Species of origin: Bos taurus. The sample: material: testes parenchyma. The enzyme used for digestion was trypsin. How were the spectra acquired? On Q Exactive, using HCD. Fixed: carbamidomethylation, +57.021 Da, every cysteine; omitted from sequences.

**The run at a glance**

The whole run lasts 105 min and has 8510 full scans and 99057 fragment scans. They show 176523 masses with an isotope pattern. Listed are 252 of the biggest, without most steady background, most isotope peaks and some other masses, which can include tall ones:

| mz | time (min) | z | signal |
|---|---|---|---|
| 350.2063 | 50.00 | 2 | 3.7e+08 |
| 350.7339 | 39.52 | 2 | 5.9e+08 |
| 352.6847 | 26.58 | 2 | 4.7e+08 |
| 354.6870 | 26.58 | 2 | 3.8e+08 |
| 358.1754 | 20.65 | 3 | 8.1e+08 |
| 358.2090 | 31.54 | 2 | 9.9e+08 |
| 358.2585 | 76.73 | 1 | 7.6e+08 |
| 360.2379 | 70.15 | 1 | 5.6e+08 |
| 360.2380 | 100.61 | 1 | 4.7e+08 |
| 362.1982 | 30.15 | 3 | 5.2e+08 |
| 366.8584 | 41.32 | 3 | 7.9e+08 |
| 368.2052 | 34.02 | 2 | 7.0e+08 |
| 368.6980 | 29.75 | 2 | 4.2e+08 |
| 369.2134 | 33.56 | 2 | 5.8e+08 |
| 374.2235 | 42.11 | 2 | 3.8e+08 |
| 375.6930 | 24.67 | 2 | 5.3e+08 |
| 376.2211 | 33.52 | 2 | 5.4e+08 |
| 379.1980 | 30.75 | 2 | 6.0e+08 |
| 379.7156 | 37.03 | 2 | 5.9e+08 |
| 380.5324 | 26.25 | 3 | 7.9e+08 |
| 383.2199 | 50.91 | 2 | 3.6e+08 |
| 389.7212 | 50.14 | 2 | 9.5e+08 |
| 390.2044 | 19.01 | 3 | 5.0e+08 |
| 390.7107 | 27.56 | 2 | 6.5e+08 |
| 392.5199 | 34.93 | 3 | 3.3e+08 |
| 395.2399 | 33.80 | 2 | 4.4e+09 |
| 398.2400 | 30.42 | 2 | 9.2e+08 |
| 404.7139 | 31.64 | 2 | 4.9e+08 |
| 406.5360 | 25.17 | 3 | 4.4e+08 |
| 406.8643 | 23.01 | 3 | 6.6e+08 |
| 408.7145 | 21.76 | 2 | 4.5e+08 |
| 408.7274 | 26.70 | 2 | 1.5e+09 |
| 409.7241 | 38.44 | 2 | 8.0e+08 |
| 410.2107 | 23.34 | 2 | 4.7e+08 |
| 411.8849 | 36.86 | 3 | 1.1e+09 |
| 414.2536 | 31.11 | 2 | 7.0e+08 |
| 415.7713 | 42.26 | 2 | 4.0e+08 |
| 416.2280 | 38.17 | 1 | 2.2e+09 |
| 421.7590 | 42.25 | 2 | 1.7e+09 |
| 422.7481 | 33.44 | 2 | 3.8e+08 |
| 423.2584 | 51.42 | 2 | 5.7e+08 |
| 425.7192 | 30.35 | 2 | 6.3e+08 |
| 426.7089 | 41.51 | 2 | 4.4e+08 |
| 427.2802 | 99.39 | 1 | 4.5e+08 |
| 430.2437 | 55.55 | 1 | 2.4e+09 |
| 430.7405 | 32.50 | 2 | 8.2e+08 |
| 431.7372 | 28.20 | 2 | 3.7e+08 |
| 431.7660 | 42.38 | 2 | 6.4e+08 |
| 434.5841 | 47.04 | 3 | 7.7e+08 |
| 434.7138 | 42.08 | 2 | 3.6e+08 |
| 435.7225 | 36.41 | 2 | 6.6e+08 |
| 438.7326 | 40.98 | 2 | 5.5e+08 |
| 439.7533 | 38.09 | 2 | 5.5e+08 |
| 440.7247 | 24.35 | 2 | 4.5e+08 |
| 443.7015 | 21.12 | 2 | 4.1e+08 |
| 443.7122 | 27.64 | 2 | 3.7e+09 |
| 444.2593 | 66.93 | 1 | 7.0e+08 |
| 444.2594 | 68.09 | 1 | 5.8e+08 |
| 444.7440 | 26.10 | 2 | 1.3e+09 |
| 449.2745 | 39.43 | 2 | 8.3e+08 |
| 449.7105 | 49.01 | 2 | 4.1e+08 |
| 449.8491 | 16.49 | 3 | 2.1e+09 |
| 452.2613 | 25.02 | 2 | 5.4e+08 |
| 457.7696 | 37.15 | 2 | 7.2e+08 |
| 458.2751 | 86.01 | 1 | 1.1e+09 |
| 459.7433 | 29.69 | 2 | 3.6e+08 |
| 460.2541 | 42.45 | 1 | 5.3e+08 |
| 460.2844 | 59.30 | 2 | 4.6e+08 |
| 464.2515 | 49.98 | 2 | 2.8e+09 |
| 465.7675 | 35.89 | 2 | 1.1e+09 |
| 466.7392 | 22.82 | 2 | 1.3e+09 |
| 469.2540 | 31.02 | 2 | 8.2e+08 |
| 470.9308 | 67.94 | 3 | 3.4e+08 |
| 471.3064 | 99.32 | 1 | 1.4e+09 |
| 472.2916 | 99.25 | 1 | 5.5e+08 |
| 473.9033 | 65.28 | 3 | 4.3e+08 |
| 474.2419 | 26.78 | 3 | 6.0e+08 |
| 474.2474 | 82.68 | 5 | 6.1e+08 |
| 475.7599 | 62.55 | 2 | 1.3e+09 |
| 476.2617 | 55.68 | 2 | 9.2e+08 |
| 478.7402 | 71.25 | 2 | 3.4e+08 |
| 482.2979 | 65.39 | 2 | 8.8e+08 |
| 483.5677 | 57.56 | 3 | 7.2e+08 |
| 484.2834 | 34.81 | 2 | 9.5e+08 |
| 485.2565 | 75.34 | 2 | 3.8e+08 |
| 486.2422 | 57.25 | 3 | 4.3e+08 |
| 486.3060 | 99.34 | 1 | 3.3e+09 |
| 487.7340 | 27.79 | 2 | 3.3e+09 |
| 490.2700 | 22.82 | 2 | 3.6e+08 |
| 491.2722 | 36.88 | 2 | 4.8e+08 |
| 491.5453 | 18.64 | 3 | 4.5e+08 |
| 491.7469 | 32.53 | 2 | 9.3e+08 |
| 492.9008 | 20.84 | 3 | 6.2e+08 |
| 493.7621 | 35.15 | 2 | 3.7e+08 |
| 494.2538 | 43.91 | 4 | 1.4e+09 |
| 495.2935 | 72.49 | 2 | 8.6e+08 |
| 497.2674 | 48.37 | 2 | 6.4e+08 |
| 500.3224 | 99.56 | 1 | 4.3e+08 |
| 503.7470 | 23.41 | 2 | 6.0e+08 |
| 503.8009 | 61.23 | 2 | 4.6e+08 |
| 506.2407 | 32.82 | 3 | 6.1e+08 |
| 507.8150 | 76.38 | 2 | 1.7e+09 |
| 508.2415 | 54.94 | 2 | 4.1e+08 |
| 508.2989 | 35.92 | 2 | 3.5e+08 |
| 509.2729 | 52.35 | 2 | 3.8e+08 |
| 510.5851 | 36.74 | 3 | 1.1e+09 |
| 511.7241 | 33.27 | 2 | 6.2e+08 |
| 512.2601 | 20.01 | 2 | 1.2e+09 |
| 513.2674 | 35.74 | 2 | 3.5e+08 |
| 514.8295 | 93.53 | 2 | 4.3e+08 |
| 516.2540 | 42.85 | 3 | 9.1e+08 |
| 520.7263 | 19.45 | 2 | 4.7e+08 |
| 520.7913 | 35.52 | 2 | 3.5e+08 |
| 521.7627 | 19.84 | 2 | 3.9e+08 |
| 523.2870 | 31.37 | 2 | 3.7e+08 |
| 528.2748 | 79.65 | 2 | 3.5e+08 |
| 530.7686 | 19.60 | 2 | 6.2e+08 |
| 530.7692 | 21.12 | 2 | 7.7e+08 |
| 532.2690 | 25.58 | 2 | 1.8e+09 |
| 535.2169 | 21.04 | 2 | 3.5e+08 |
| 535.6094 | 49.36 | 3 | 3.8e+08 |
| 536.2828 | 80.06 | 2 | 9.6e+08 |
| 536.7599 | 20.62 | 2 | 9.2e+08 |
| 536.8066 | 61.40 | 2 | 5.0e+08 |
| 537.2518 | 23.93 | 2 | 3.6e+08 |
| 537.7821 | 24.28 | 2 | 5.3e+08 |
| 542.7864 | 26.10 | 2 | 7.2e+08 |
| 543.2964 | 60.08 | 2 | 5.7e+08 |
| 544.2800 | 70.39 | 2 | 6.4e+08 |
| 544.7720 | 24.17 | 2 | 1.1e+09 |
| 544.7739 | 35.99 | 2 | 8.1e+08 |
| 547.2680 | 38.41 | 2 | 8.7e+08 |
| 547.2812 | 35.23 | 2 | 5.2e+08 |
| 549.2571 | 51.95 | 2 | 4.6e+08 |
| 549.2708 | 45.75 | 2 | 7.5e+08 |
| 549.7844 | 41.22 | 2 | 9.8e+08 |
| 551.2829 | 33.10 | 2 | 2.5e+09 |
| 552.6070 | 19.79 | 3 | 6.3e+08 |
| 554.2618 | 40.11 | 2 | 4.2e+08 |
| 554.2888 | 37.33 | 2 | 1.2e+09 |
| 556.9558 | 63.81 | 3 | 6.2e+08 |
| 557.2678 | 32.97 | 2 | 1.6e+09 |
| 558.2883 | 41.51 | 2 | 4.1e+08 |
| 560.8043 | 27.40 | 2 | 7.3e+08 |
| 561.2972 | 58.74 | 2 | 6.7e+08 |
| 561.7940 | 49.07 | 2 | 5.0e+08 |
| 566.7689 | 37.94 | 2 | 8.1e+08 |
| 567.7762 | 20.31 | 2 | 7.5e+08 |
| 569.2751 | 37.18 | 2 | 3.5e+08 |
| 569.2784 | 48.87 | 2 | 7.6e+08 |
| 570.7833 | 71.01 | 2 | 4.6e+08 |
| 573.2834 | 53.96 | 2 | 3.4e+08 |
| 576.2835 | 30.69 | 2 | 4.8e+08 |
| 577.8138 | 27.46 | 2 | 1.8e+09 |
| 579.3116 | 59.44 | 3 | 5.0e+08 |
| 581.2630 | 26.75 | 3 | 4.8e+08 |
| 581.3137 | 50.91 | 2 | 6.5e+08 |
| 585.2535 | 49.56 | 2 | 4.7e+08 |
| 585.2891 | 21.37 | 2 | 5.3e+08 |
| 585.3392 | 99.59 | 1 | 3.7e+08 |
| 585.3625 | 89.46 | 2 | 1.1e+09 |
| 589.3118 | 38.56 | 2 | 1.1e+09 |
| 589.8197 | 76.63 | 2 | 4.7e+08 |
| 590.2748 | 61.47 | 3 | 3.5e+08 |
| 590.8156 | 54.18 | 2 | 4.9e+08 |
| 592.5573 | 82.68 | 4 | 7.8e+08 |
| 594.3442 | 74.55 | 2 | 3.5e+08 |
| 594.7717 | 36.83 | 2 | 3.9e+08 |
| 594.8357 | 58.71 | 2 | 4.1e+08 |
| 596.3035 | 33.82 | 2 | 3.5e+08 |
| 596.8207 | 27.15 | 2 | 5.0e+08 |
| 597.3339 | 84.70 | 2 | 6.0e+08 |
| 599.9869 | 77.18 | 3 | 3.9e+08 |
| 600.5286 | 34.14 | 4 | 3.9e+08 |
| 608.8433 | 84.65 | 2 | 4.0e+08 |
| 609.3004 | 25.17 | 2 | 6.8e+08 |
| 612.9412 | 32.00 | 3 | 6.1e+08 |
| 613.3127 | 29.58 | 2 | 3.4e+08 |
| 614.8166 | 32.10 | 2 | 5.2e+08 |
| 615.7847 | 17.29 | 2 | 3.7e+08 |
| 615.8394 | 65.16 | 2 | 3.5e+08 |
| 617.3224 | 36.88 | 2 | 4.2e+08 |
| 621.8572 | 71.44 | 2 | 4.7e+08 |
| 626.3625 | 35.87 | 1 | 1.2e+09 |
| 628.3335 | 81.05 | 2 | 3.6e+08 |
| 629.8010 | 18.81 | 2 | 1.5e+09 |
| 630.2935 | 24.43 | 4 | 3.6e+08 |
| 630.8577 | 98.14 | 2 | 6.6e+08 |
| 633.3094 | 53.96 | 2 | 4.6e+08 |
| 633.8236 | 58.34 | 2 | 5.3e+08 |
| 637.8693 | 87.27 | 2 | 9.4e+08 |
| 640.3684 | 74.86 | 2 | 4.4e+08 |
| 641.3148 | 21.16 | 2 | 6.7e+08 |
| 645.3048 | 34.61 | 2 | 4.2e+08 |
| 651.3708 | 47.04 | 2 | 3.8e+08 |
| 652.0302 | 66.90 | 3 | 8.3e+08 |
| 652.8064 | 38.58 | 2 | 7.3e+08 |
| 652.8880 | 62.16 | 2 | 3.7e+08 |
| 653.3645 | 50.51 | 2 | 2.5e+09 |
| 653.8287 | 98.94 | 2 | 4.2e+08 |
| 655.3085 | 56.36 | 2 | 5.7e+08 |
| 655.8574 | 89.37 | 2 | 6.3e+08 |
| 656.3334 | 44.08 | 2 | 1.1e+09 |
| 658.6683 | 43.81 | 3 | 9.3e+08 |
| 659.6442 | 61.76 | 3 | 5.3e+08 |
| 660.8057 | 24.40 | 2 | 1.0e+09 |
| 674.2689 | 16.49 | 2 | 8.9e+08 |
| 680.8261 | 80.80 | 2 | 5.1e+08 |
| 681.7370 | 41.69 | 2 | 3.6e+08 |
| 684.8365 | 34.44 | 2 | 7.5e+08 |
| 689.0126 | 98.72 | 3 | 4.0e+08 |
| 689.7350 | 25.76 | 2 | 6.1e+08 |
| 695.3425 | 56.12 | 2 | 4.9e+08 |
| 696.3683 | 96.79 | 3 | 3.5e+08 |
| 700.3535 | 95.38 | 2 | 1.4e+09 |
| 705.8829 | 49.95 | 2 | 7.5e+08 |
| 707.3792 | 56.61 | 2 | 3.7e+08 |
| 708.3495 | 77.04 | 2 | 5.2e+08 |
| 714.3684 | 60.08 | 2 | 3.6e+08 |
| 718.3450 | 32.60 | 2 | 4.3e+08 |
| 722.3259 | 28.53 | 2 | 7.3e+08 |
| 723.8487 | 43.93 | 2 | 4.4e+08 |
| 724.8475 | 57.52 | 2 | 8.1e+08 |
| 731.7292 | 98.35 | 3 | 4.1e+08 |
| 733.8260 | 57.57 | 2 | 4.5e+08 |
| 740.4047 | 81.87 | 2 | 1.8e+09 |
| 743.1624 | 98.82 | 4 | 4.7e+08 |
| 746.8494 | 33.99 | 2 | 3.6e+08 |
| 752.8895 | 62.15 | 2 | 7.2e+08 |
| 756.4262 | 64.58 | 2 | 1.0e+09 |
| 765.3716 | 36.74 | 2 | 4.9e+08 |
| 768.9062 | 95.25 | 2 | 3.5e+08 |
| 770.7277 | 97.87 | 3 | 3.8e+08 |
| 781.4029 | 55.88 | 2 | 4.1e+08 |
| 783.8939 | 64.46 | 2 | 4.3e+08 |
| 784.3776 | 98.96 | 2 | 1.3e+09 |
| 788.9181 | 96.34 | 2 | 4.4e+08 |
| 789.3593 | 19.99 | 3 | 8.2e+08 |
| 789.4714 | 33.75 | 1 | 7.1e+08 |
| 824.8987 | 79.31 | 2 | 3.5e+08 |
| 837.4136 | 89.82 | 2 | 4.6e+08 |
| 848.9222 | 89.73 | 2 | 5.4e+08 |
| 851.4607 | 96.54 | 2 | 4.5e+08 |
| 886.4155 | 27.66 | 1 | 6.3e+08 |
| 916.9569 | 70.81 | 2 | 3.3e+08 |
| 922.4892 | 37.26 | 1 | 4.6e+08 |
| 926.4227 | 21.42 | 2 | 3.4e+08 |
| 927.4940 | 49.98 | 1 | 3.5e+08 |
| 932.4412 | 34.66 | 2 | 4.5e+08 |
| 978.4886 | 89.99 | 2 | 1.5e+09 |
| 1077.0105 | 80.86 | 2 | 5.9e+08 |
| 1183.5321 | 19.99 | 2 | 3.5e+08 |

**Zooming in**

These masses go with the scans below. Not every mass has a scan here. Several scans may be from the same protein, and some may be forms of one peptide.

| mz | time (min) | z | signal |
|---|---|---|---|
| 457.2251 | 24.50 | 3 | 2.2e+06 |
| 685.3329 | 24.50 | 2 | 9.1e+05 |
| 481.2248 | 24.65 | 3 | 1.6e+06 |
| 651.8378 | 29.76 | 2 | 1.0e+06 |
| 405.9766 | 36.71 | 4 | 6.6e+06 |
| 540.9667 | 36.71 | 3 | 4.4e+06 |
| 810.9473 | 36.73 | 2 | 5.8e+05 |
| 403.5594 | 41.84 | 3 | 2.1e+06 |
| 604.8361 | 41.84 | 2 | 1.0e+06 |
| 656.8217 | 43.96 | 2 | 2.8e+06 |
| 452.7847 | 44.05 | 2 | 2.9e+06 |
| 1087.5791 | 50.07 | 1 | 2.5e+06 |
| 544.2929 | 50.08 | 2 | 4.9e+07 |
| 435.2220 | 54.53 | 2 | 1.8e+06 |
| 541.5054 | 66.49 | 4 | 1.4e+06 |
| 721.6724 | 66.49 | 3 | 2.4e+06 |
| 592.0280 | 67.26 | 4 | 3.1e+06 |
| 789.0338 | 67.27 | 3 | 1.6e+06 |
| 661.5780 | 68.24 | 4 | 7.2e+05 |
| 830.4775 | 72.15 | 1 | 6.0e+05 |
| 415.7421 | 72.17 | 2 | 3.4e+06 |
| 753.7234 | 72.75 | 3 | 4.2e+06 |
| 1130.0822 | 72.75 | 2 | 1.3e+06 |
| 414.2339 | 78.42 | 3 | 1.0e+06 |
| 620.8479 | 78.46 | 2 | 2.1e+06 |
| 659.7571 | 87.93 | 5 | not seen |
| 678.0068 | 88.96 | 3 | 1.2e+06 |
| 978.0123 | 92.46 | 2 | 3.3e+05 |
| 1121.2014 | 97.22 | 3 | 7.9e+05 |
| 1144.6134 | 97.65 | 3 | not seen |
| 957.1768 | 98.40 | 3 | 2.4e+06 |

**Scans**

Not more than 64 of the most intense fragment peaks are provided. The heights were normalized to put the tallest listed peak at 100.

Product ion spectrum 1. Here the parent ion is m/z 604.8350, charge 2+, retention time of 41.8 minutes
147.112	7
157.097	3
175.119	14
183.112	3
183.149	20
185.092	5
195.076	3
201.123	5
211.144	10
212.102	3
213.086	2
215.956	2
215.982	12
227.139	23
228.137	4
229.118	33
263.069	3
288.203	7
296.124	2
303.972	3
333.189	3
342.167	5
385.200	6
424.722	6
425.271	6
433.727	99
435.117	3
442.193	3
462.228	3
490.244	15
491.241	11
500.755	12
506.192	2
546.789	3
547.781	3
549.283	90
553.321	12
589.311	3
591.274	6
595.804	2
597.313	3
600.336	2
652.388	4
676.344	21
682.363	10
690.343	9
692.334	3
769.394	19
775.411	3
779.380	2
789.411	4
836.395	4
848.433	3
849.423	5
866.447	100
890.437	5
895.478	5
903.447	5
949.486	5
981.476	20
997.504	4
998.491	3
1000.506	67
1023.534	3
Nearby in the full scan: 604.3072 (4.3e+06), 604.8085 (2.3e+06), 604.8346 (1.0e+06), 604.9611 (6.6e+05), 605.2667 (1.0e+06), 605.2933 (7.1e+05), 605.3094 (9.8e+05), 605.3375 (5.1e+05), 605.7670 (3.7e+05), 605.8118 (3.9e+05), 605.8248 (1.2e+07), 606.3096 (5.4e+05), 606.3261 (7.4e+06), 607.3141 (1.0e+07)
Fragment assignments: y1 at 147.112 | b2 at 228.137 | b7 at 836.395 | b8 at 949.486 | y9-NH3^2+ at 546.789 | b5-NH3^2+ at 296.124
Peptide call: VQNHEIDLIK [90%]
Probably mixed in: LPPNVVEESAR, 2+, precursor 605.83. Ions: y1 at 175.119 | b2 at 211.144 | y3 at 333.189 | y4 at 462.228 | y5 at 591.274 | y6 at 690.343 | y7 at 789.411 | y8 at 903.447 | y9 at 1000.506

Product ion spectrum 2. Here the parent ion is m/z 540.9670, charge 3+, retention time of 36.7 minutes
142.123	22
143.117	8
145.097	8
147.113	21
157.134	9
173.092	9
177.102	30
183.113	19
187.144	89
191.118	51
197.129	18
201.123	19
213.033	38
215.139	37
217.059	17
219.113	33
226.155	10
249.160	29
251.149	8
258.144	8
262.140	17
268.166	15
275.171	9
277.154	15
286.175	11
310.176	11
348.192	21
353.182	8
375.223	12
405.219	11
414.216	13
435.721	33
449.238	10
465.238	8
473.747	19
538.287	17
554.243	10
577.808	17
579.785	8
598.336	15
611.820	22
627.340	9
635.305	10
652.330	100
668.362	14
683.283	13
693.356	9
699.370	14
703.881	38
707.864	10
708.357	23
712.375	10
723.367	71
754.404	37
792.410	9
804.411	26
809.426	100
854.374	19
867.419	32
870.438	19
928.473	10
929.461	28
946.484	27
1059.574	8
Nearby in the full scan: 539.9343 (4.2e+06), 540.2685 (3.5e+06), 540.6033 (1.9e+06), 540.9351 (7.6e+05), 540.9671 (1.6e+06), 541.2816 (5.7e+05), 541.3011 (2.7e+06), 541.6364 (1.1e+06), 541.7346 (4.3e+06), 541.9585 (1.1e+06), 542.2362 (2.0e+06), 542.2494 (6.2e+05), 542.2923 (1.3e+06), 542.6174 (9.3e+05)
Fragment assignments: y1 at 147.113 | y2 at 275.171 | y6 at 712.375 | y7 at 809.426 | y7^2+ at 405.219 | y8 at 946.484 | y8^2+ at 473.747 | y9 at 1059.574 | y10^2+ at 611.820 | y11^2+ at 668.362 | y12^2+ at 703.881 | y13^2+ at 754.404 | b2 at 215.139 | b3 at 286.175 | y2-NH3 at 258.144 | y8-H2O at 928.473 | y8-NH3 at 929.461 | y8-NH3^2+ at 465.238 | b2-H2O at 197.129 | b3-H2O at 268.166 | a2 at 187.144 | internal AIY at 348.192 | internal YIH at 414.216 | internal TAIY at 449.238
Peptide call: ITAIYIHPATHQQK [99%]

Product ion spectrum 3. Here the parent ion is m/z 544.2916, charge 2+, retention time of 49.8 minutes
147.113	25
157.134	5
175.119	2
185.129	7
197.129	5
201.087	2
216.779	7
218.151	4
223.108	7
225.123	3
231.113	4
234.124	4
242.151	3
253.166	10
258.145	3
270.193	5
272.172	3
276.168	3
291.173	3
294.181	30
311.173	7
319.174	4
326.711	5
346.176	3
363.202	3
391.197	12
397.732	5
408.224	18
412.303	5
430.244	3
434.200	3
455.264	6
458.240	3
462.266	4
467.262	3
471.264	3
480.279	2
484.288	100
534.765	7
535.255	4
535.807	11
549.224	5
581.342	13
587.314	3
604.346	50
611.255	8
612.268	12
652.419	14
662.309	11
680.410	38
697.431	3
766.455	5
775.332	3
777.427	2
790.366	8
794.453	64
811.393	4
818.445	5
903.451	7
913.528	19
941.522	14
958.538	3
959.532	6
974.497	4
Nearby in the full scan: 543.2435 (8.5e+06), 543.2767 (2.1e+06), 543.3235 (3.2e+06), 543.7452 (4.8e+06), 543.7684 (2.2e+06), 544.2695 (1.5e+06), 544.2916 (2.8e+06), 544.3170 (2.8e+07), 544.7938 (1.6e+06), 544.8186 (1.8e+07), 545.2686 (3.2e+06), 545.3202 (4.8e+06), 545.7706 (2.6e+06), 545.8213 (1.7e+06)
Fragment assignments: y1 at 175.119 | y3 at 319.174 | y4 at 434.200 | y5 at 549.224 | y6 at 662.309 | y7 at 790.366 | y8 at 903.451 | y9 at 974.497 | b2 at 185.129 | a2 at 157.134
Peptide call: IALQLDDGSR [90%]

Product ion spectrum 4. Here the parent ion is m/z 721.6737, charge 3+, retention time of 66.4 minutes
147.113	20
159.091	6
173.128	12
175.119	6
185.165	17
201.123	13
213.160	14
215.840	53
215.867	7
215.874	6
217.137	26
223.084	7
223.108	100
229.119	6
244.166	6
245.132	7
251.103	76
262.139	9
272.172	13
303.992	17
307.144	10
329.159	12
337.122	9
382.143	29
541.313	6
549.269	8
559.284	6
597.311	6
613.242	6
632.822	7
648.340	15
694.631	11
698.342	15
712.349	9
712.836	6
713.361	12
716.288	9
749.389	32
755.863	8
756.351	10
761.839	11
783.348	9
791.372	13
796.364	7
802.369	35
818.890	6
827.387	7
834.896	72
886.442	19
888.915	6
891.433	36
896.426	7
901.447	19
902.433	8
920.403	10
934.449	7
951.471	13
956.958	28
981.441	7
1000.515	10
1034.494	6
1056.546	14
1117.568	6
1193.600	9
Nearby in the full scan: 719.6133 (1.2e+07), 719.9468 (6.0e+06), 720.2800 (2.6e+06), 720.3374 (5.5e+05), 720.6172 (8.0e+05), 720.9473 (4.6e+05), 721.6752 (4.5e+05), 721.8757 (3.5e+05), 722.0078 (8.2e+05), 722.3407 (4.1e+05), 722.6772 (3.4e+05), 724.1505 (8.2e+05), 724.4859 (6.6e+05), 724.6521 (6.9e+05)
Fragment assignments: y1 at 147.113 | y2 at 262.139 | y6 at 749.389 | y7 at 886.442 | y9 at 1056.546 | y10 at 1193.600 | y10^2+ at 597.311 | y11^2+ at 632.822 | y12^2+ at 698.342 | y13^2+ at 755.863 | y14^2+ at 791.372 | y15^2+ at 834.896 | y16^2+ at 891.433 | y17^2+ at 956.958 | b2 at 251.103 | b3 at 382.143 | b14^2+ at 756.351 | a2 at 223.108 | internal IS-CO at 173.128 | internal IS at 201.123 | internal MI-CO at 217.137 | internal LD at 229.119 | internal MI at 245.132
Peptide call: SYMISADMAHAVHPNYLDK [99%]

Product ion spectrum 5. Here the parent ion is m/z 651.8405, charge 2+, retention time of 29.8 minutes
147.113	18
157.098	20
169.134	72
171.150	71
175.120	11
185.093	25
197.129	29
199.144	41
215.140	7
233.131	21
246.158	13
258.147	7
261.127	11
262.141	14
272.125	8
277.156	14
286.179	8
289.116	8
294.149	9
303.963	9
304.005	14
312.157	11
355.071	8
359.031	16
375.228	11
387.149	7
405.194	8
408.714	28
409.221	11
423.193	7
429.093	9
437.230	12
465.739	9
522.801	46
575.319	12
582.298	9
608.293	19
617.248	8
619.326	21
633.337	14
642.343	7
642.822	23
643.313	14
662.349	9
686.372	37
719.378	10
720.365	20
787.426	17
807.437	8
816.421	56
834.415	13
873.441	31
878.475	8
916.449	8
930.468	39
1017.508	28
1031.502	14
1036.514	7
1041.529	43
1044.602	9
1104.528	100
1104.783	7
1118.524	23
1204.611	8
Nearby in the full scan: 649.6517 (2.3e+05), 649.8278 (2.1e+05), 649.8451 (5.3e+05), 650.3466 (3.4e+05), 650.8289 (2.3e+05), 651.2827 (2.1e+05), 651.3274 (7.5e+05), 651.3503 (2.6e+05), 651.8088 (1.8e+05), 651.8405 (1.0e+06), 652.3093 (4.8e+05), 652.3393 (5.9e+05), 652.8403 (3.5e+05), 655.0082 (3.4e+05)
Fragment assignments: y1 at 175.120 | y2 at 246.158 | y5 at 575.319 | y6 at 662.349 | y7 at 719.378 | y8 at 816.421 | y8^2+ at 408.714 | y9 at 873.441 | y9^2+ at 437.230 | y10 at 930.468 | y10^2+ at 465.739 | y11 at 1017.508 | y12 at 1104.528 | b2 at 199.144 | b3 at 286.179 | a2 at 171.150 | precursor-H2O^2+ at 642.822 | precursor-NH3^2+ at 643.313 | internal SSGG at 289.116
Peptide call: VVSSGGPGSSLEAR [90%]
Probably mixed in: SPSDETPALEEK, 2+, precursor 651.81. Ions: y1 at 147.113 | b2 at 185.093 | b3 at 272.125 | b6 at 617.248 | y6 at 686.372 | y7 at 787.426 | y9 at 1031.502 | y10 at 1118.524

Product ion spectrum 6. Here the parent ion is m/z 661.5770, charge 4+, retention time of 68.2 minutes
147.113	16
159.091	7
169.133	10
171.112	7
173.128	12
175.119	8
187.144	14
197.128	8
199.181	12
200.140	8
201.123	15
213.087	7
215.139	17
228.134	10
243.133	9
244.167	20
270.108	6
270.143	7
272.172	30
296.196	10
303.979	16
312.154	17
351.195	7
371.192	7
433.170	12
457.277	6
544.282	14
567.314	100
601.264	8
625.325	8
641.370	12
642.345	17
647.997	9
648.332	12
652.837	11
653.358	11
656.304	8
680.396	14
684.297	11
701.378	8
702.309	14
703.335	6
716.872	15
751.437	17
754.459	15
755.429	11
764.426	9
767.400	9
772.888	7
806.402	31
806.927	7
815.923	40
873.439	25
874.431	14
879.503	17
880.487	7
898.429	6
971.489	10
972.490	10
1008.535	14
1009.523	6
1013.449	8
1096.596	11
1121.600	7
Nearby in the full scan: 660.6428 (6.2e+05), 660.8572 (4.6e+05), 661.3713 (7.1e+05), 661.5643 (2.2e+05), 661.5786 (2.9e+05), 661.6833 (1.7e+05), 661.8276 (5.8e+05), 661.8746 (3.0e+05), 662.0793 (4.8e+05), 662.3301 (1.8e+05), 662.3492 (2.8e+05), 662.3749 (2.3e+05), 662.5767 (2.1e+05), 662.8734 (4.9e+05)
Fragment assignments: y1 at 147.113 | y12^2+ at 716.872 | y13^2+ at 767.400 | y14^2+ at 815.923 | y14^3+ at 544.282 | y15^2+ at 873.439 | y17^2+ at 971.489 | y17^3+ at 647.997 | b4 at 433.170 | b6 at 601.264 | b7 at 702.309 | b9 at 898.429 | b10 at 1013.449 | y14-H2O^2+ at 806.927 | b7-H2O at 684.297 | internal GPD at 270.108 | internal PAT at 270.143 | internal PVD at 312.154 | internal PTTA at 371.192 | y17^3+ isotope at 648.332
Peptide call: YGPDPATPVDPTTAIHLCRGDVYK [90%]
Probably mixed in: LSLEQALPPEPK, 2+, precursor 661.37. Ions: b2 at 201.123 | y2 at 244.167 | y5 at 567.314 | b6 at 642.345 | y6 at 680.396 | y7 at 751.437 | b7 at 755.429 | y9 at 1008.535

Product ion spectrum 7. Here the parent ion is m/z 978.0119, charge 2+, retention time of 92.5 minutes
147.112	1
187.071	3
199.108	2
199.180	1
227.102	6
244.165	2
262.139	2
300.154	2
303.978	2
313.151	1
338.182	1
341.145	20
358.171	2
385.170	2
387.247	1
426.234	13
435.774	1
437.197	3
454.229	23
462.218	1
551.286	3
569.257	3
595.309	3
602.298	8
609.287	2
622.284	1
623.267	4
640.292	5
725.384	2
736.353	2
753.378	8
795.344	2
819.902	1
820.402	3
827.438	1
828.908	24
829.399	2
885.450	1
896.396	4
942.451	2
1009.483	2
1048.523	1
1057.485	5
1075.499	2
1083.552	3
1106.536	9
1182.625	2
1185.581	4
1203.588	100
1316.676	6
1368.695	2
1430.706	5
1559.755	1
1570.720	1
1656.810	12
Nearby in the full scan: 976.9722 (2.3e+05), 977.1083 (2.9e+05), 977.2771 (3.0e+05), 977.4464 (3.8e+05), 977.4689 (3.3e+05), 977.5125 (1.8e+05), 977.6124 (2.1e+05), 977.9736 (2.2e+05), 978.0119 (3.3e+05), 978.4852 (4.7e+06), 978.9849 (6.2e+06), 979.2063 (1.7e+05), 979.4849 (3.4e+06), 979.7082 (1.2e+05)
Fragment assignments: y2 at 338.182 | y6 at 827.438 | y8 at 1083.552 | y9 at 1182.625 | y10 at 1368.695 | a2 at 199.180
Peptide call: LITEEWVQQNYLVYR isolated at M+1 [75%]

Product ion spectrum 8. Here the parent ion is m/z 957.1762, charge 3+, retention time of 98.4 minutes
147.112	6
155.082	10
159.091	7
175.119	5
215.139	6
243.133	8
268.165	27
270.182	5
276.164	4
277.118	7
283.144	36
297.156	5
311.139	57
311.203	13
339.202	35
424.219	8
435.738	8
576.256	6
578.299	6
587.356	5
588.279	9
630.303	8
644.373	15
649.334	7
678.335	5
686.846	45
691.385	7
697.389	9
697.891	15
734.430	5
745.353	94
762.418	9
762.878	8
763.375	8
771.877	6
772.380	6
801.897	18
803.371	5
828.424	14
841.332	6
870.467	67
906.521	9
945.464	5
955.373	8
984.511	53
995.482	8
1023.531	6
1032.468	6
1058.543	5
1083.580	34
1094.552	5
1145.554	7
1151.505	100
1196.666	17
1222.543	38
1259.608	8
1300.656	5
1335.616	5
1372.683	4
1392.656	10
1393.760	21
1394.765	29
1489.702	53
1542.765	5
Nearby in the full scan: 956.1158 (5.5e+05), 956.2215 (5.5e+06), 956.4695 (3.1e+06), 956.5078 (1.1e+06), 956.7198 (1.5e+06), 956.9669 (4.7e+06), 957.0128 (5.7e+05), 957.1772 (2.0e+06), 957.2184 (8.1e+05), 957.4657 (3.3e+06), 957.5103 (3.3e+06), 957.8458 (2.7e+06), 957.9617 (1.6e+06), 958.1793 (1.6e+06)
Fragment assignments: y1 at 175.119 | y2 at 276.164 | y5 at 587.356 | y6 at 644.373 | y8 at 870.467 | y8^2+ at 435.738 | y9 at 984.511 | y10 at 1083.580 | y11 at 1196.666 | b6 at 588.279 | b8 at 803.371 | b10 at 1032.468 | b11 at 1145.554 | b12 at 1259.608 | b13 at 1372.683 | y13-NH3 at 1393.760 | y13-NH3^2+ at 697.389 | b15-H2O at 1542.765 | internal PAQ at 297.156 | y13-NH3^2+ isotope at 697.891 | y13-NH3 isotope at 1394.765
Peptide call: FGSPAQSQTQLNLSTLLVNPEGPTLTR [99%]

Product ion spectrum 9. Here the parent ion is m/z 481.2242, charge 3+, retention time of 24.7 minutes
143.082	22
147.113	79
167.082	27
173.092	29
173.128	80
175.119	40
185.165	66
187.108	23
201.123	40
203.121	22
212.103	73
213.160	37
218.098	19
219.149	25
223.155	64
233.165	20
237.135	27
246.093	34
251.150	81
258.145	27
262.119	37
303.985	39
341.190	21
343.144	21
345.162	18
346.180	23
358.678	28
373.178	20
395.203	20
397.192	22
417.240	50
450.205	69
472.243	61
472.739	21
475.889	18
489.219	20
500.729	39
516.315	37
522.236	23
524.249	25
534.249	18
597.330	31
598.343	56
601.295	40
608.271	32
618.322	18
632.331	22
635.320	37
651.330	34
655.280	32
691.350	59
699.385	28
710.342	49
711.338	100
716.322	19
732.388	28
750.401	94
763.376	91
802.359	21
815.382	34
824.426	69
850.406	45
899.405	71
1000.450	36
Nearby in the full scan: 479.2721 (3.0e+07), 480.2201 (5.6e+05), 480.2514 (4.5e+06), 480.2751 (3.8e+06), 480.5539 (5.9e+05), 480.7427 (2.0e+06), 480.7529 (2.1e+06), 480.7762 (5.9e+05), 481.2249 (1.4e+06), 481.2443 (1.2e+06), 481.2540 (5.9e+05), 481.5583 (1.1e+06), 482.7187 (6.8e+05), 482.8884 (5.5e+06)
Fragment assignments: y1 at 175.119 | y3 at 395.203 | y4 at 524.249 | y5 at 655.280 | y8^2+ at 489.219 | b2 at 237.135 | b6^2+ at 358.678
Peptide call: VHVEHNAMEGYR [90%]

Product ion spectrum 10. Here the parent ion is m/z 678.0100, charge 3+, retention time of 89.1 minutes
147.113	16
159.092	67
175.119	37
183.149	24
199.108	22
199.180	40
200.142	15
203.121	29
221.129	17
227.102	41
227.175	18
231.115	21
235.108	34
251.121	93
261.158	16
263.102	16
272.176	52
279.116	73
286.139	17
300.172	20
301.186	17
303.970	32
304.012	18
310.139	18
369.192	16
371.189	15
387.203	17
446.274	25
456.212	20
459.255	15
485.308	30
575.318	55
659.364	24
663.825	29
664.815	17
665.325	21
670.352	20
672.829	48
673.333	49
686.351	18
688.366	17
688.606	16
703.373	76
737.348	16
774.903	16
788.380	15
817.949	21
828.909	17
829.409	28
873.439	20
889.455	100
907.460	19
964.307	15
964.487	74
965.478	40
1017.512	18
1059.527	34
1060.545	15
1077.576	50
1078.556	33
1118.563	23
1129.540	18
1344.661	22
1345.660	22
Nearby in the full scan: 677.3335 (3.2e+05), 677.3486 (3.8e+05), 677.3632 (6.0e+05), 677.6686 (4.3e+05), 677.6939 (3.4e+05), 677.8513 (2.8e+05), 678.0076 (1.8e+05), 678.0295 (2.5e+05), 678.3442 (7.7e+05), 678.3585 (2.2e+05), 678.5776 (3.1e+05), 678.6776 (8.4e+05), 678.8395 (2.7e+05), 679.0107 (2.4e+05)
Fragment assignments: y1 at 175.119 | y4 at 446.274 | y5 at 575.318 | y6 at 703.373 | y7 at 889.455 | y8 at 1017.512 | y9 at 1118.563 | y11 at 1344.661 | y11^2+ at 672.829 | b2 at 300.172 | b3 at 387.203 | b6 at 688.366 | y6-NH3 at 686.351 | y11-H2O^2+ at 663.825 | b3-H2O at 369.192 | b6-H2O at 670.352 | a2 at 272.176 | internal PETQ at 456.212 | immonium W at 159.092 | y11^2+ isotope at 673.333 | y11 isotope at 1345.660
Peptide call: WLSTSIPETQWQESLAR [99%]

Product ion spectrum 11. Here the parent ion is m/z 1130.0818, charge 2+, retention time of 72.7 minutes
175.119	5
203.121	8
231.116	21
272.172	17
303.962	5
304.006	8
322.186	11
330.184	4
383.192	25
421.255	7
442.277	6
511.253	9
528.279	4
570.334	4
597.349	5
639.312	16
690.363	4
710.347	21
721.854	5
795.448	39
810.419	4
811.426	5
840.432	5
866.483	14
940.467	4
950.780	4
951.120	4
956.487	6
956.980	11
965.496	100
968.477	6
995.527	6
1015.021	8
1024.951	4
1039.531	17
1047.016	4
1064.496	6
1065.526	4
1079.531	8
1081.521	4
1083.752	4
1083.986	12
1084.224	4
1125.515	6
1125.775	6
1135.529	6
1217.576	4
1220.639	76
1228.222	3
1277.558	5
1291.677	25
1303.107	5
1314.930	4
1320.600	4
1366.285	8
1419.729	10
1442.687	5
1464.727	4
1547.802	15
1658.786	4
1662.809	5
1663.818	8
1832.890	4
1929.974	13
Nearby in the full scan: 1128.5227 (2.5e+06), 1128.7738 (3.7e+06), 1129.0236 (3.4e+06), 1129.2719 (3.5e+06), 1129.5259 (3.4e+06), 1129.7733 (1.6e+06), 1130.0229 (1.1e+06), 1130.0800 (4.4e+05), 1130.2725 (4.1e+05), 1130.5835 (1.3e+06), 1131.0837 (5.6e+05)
Fragment assignments: y1 at 175.119 | y2 at 272.172 | y4 at 442.277 | y5 at 570.334 | y7 at 795.448 | y8 at 866.483 | y9 at 995.527 | y11 at 1220.639 | y12 at 1291.677 | y13 at 1419.729 | y15 at 1547.802 | y16 at 1662.809 | y18 at 1832.890 | y19 at 1929.974 | y19^2+ at 965.496 | y20^2+ at 1015.021 | b2 at 231.116 | b3 at 330.184 | b6 at 597.349 | b9 at 840.432 | b10 at 968.477 | b11 at 1039.531 | b15 at 1464.727 | y19-H2O^2+ at 956.487 | y19-NH3^2+ at 956.980 | a2 at 203.121 | internal PGLD at 383.192 | internal PGLDGA at 511.253 | y16 isotope at 1663.818
Peptide call: MVVPGLDGAQAPQEAPQQGLPR [99%]

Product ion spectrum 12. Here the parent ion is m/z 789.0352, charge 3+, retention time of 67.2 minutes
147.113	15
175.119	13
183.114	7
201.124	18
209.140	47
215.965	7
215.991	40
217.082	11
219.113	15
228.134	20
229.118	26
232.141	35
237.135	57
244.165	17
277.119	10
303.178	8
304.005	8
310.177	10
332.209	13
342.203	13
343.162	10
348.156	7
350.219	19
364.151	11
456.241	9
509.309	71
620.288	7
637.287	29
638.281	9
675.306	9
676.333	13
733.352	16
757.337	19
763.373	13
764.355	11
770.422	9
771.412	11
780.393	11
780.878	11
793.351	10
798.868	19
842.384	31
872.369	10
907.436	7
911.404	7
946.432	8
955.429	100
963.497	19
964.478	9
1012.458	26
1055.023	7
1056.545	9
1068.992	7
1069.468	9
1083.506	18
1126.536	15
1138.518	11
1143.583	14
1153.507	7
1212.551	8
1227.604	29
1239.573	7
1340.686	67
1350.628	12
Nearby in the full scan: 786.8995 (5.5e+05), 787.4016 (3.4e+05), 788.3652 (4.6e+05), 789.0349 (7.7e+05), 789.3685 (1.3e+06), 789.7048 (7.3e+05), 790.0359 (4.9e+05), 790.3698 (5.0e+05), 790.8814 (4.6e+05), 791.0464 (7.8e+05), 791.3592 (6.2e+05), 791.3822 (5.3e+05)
Fragment assignments: y1 at 175.119 | y2 at 232.141 | y5 at 620.288 | y6 at 757.337 | y7 at 872.369 | y13^2+ at 798.868 | y14^2+ at 842.384 | y16^2+ at 955.429 | y17^2+ at 1012.458 | y17^3+ at 675.306 | y18^2+ at 1068.992 | b2 at 229.118 | b3 at 342.203 | b4 at 456.241 | y16-H2O^2+ at 946.432 | a2 at 201.124 | internal DIN at 343.162
Peptide call: IDINPESPDHYLVDHCIDGR [99%]
Probably mixed in: HVITYSLSPFEQR, 2+, precursor 788.91. Ions: b2 at 237.135 | y2 at 303.178 | b3 at 350.219 | y6 at 763.373 | y8 at 963.497 | y10 at 1227.604 | y11 at 1340.686

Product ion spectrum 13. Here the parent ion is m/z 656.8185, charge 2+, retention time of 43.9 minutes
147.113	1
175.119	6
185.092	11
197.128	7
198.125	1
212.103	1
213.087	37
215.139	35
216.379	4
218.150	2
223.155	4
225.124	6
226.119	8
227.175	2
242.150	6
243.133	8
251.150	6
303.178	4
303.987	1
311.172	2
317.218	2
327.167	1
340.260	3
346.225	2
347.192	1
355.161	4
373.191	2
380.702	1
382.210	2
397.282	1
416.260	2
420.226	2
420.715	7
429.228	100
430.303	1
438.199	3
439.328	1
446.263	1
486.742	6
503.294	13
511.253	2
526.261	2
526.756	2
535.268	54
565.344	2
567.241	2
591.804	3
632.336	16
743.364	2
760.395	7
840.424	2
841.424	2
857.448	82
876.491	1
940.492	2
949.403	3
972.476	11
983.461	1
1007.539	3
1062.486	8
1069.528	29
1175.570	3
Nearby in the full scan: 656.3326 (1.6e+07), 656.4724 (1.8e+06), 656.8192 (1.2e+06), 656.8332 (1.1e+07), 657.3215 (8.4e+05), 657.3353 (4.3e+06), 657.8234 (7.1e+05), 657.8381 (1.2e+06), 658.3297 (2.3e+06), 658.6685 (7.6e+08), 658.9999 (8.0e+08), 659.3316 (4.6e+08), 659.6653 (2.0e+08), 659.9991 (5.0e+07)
Fragment assignments: y1 at 175.119 | y7 at 949.403 | y8 at 1062.486 | y9 at 1175.570 | b2 at 251.150 | b3-H2O at 346.225 | a2 at 223.155
Peptide call: HLLSQDEWER [90%]
Probably mixed in: ELPDPQESIQR, 2+, precursor 656.33. Ions: b2 at 243.133 | y2 at 303.178 | y3 at 416.260 | y4 at 503.294 | y5 at 632.336 | y6 at 760.395 | y7 at 857.448 | y8 at 972.476 | y9 at 1069.528

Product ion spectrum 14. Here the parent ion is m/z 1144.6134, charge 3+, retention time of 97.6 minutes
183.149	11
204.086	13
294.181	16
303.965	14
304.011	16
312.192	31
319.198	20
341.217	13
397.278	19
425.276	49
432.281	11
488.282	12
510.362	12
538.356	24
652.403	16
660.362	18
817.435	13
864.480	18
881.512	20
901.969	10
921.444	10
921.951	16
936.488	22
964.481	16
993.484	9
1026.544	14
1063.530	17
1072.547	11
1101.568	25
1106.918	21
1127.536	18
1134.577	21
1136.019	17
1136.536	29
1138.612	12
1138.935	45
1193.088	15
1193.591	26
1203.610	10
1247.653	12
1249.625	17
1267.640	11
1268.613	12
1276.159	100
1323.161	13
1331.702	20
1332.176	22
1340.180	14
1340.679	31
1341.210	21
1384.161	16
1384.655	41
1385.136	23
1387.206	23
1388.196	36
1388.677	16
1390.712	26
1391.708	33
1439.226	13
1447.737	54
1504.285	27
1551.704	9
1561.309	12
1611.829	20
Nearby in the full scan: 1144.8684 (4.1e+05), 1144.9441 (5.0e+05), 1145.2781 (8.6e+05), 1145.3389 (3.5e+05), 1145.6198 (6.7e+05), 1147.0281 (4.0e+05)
Fragment assignments: y5 at 488.282 | y10 at 1026.544 | y12^2+ at 660.362 | y18^2+ at 993.484 | y23^2+ at 1276.159 | y24^2+ at 1340.180 | y25^2+ at 1390.712 | y26^2+ at 1447.737 | y27^2+ at 1504.285 | y30^3+ at 1106.918 | b3 at 312.192 | b4 at 425.276 | b5 at 538.356 | b6 at 652.403 | b8 at 881.512 | y23-NH3^2+ at 1267.640 | y26-NH3^2+ at 1439.226 | b3-H2O at 294.181 | b8-NH3 at 864.480 | a2 at 183.149 | a4 at 397.278 | a5 at 510.362 | precursor-H2O^3+ at 1138.612 | precursor-NH3^3+ at 1138.935 | internal LLN at 341.217 | y24^2+ isotope at 1340.679
Peptide call: IPTLLNTQPLLELDYTATDRHPQALEAAQAK [90%]

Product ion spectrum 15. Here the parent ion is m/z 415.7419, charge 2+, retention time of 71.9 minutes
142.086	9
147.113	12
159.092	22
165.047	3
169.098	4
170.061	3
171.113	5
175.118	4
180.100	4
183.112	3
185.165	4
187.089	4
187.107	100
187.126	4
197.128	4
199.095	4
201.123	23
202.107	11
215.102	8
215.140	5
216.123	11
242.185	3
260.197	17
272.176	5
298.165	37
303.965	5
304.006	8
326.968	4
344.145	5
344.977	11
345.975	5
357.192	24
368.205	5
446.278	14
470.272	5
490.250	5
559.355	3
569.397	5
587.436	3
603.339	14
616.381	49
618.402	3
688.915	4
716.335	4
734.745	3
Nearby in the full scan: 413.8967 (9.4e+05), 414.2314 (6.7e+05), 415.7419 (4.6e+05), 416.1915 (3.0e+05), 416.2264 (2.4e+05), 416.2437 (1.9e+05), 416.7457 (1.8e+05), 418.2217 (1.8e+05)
Fragment assignments: y1 at 147.113 | y2 at 260.197 | y3 at 446.278 | y4 at 559.355 | y5 at 616.381 | b2 at 215.102 | y2-H2O at 242.185 | a2 at 187.107 | internal GI at 171.113 | internal GIW at 357.192 | internal GIWL at 470.272 | immonium W at 159.092
Peptide call: DVGIWLK [85%]

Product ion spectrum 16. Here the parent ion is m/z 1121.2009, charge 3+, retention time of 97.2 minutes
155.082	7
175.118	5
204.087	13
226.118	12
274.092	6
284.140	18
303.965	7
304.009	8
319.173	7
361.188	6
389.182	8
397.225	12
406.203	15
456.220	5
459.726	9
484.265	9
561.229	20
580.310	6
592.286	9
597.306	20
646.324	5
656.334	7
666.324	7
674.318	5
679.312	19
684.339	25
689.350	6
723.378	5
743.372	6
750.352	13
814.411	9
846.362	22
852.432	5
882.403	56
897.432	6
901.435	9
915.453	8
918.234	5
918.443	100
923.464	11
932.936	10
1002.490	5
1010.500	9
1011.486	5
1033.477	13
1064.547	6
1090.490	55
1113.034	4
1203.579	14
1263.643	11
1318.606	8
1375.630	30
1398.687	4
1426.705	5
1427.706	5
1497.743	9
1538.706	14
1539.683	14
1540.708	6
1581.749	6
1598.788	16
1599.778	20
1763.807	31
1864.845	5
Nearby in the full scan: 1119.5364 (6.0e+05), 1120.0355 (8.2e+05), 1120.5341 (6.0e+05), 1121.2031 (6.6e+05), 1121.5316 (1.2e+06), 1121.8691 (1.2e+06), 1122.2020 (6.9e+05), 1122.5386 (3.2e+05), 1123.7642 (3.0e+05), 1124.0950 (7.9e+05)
Fragment assignments: y1 at 175.118 | y3 at 319.173 | y4 at 406.203 | y5 at 592.286 | y6 at 679.312 | y7 at 750.352 | y9 at 918.443 | y9^2+ at 459.726 | y10 at 1033.477 | y11 at 1090.490 | y12 at 1203.579 | y13 at 1318.606 | y14 at 1375.630 | y15 at 1538.706 | y18 at 1763.807 | y18^2+ at 882.403 | y19 at 1864.845 | y19^2+ at 932.936 | b5 at 597.306 | b6 at 684.339 | b8 at 852.432 | b9 at 923.464 | b10 at 1010.500 | b13 at 1263.643 | b14 at 1426.705 | b15 at 1497.743 | b16 at 1598.788 | y4-NH3 at 389.182 | b6-H2O at 666.324 | internal GP at 155.082 | internal PGA at 226.118 | internal PW at 284.140 | internal PWL at 397.225 | internal PGAYGD at 561.229 | b14 isotope at 1427.706
Peptide call: AEPWLSPAASGPVYATPGAYGDIGDPAASWSGSR [99%]

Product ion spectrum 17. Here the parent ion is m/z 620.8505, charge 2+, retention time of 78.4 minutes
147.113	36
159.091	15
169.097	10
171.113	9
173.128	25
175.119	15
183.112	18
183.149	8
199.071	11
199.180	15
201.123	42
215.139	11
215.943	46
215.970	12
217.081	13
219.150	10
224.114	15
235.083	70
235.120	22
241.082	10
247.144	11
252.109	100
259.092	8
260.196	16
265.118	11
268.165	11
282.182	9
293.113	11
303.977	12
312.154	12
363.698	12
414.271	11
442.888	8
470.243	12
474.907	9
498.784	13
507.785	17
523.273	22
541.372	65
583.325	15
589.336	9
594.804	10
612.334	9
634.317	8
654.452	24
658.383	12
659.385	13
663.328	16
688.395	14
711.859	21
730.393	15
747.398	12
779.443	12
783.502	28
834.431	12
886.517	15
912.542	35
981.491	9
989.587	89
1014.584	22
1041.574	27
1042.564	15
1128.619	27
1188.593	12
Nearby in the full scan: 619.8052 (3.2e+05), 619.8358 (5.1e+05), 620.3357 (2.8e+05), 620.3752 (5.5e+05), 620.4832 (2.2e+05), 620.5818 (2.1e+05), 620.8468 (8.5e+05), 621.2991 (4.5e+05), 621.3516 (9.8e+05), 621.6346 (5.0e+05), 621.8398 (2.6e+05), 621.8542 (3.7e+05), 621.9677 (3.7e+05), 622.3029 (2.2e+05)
Fragment assignments: y1 at 147.113 | y2 at 260.196 | y7 at 779.443 | y9 at 989.587 | b2 at 252.109 | b8 at 834.431 | b9 at 981.491 | b2-NH3 at 235.083 | a2 at 224.114 | precursor-NH3^2+ at 612.334 | internal PLG at 268.165 | internal PLGMA at 470.243 | internal PLGMAI at 583.325
Peptide call: NHPLGMAIFLK [98%]

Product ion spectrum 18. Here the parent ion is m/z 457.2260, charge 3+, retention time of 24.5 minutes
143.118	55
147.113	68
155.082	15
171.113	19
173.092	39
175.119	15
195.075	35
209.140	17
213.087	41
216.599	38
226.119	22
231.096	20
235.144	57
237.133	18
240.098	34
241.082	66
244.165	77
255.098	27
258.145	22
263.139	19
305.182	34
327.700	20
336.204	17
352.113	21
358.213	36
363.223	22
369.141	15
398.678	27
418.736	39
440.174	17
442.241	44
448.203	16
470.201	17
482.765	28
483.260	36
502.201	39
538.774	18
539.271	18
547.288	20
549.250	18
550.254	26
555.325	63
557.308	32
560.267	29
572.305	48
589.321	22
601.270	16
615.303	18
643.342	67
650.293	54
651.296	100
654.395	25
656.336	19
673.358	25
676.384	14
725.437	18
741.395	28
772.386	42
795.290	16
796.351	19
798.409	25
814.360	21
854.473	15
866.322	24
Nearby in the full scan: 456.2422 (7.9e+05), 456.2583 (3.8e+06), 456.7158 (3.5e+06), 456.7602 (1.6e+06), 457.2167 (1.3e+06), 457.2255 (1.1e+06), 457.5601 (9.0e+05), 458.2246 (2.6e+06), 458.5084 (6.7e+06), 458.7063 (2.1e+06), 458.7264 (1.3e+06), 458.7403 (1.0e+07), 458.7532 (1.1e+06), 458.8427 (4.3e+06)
Fragment assignments: y1 at 147.113 | y3 at 305.182 | y4 at 442.241 | y5 at 555.325 | y6 at 654.395 | y6^2+ at 327.700 | y7 at 725.437 | y7^2+ at 363.223 | y8 at 854.473 | y8-H2O^2+ at 418.736 | y9-H2O^2+ at 482.765 | y9-NH3^2+ at 483.260 | y10-H2O^2+ at 547.288 | b2-H2O at 241.082 | a2 at 231.096
Peptide call: EEEQEAVLHGTK [99%]

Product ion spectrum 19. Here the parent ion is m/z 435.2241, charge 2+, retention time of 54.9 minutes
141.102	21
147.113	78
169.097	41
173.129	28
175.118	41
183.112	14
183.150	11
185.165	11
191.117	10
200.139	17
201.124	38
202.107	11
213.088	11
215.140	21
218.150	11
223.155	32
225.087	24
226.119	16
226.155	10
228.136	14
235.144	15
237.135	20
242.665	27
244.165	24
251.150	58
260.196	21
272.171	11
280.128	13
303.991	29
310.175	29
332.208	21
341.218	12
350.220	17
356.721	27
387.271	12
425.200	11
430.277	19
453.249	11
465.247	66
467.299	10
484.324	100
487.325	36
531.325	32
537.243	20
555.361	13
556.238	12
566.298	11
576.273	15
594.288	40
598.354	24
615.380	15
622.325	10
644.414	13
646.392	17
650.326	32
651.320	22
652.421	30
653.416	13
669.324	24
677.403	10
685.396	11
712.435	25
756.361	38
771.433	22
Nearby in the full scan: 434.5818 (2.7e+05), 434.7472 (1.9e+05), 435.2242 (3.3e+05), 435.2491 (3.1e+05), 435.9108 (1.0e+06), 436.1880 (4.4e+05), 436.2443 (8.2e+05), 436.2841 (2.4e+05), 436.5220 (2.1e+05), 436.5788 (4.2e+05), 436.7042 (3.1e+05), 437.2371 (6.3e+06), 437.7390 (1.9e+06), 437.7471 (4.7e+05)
Fragment assignments: y1 at 147.113 | y2 at 244.165 | y5 at 669.324 | y6 at 756.361 | b2 at 201.124 | y2-H2O at 226.155 | y5-H2O at 651.320 | b2-H2O at 183.112 | a2 at 173.129
Peptide call: LSDYFPK [35%]; ISIMDYK [25%]
Probably mixed in: HLVDEPQNLIK, 3+, precursor 435.91. Ions: b2 at 251.150 | y2 at 260.196 | b3 at 350.220 | b4 at 465.247 | y4 at 487.325 | b5 at 594.288 | y5 at 615.380 | y6 at 712.435

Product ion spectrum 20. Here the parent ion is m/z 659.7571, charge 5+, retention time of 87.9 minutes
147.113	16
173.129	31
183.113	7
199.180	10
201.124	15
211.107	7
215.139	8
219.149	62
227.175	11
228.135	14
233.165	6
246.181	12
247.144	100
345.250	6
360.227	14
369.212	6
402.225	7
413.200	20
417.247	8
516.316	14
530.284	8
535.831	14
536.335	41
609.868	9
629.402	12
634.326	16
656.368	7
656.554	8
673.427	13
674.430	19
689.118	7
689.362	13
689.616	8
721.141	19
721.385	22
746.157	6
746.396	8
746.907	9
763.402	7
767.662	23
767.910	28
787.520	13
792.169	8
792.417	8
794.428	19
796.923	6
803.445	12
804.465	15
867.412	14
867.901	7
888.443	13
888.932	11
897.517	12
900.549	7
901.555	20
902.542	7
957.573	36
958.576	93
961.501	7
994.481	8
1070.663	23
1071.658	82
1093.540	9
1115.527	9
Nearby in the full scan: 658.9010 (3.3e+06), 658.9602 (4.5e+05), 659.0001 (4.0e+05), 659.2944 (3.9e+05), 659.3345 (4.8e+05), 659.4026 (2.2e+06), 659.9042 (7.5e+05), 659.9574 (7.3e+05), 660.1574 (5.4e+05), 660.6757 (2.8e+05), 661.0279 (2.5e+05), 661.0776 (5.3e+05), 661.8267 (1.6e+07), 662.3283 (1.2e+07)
Fragment assignments: y1 at 147.113 | y6 at 656.368 | y7 at 803.445 | y7^2+ at 402.225 | y13^2+ at 689.362 | y15^2+ at 794.428 | b2 at 228.135 | b2-NH3 at 211.107
Peptide call: LNSVQSSERPLFLVHPIEGSTTVFHSLATK [60%]
Probably mixed in: VFIGNLNTLVVK, 2+, precursor 658.90. Ions: y2 at 246.181 | b2 at 247.144 | y3 at 345.250 | b3 at 360.227 | y6 at 673.427 | y8 at 900.549 | y9 at 957.573 | y10 at 1070.663

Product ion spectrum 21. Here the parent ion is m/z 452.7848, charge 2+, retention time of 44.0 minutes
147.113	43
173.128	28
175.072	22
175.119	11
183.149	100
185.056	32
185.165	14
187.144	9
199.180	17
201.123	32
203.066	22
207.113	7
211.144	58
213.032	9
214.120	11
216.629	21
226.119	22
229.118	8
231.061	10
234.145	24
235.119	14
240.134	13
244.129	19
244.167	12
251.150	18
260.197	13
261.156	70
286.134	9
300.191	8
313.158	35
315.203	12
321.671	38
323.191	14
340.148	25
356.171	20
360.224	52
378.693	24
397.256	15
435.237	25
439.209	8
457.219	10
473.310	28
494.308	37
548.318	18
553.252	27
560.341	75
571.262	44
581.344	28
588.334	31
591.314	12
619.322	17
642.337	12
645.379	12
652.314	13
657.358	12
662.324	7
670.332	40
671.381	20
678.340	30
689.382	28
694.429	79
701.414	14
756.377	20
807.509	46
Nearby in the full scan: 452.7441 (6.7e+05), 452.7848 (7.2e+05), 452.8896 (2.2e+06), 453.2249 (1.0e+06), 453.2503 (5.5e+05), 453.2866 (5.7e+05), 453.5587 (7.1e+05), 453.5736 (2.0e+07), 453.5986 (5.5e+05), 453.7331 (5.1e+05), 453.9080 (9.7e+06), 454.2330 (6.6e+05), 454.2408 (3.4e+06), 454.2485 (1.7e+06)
Fragment assignments: y1 at 147.113 | y2 at 260.197 | y3 at 397.256 | y4 at 494.308 | y5 at 581.344 | y6 at 694.429 | y7 at 807.509 | b2 at 211.144 | b6^2+ at 323.191 | a2 at 183.149 | internal ISPH at 435.237
Peptide call: PLISPHIK [99%]

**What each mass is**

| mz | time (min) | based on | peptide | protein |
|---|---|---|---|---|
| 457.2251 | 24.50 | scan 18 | EEEQEAVLHGTK | FASN |
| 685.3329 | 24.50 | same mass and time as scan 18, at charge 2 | EEEQEAVLHGTK | FASN |
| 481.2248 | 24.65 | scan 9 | VHVEHNAMEGYR | ATP11C |
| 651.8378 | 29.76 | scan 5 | VVSSGGPGSSLEAR | WIZ |
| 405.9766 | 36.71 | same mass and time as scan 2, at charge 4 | ITAIYIHPATHQQK | FASN |
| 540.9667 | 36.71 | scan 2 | ITAIYIHPATHQQK | FASN |
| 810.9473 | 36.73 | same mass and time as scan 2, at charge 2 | ITAIYIHPATHQQK | FASN |
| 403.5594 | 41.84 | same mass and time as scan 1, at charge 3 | VQNHEIDLIK | ATP11C |
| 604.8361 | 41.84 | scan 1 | VQNHEIDLIK | ATP11C |
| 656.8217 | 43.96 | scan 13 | HLLSQDEWER | FASN |
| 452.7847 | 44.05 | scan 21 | PLISPHIK | FASN |
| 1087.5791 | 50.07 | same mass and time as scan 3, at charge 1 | IALQLDDGSR | ASPSCR1 |
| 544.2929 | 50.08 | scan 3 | IALQLDDGSR | ASPSCR1 |
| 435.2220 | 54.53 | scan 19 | LSDYFPK (only a guess) | - |
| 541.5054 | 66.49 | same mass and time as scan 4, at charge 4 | SYMISADMAHAVHPNYLDK | DNPEP |
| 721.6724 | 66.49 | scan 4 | SYMISADMAHAVHPNYLDK | DNPEP |
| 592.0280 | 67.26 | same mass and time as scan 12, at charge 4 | IDINPESPDHYLVDHCIDGR | FASN |
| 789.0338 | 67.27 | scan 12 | IDINPESPDHYLVDHCIDGR | FASN |
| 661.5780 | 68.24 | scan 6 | YGPDPATPVDPTTAIHLCRGDVYK | a variant or close relative of FASN |
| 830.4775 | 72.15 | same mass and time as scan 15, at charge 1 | DVGIWLK | LEMD2 |
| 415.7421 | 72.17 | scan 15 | DVGIWLK | LEMD2 |
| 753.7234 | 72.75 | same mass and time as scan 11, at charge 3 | MVVPGLDGAQAPQEAPQQGLPR | FASN |
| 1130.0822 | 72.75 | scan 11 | MVVPGLDGAQAPQEAPQQGLPR | FASN |
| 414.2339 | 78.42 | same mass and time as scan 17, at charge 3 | NHPLGMAIFLK | FASN |
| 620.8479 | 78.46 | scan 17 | NHPLGMAIFLK | FASN |
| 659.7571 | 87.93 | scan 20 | LNSVQSSERPLFLVHPIEGSTTVFHSLATK (uncertain) | FASN, if the peptide is right |
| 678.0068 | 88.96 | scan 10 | WLSTSIPETQWQESLAR | FASN |
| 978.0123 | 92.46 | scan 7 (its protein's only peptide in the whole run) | LITEEWVQQNYLVYR isolated at M+1 (uncertain) | MAGE domain-containing protein (G3X7Y5), if the peptide is right (rests on one peptide) |
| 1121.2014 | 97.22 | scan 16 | AEPWLSPAASGPVYATPGAYGDIGDPAASWSGSR | LEMD2 |
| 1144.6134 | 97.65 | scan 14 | IPTLLNTQPLLELDYTATDRHPQALEAAQAK | FASN |
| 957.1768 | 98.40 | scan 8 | FGSPAQSQTQLNLSTLLVNPEGPTLTR | a variant or close relative of FASN |

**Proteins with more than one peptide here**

- Scans 1 and 9: 2 peptides of Phospholipid-transporting ATPase (ATP11C, A0AAA9RSX8). These scans cover residues 573-594 of its 1129 residues.
- Scans 2, 6, 8, 10, 11, 12, 13, 14, 17, 18 and 21: 11 peptides of Fatty acid synthase (FASN, Q71SP7) or of its close relatives. Scan 20 may belong here too.
- Scans 15 and 16: 2 peptides of LEM domain-containing protein 2 (LEMD2, E1B828). These scans cover residues 80-113 and 325-331 of its 495 residues.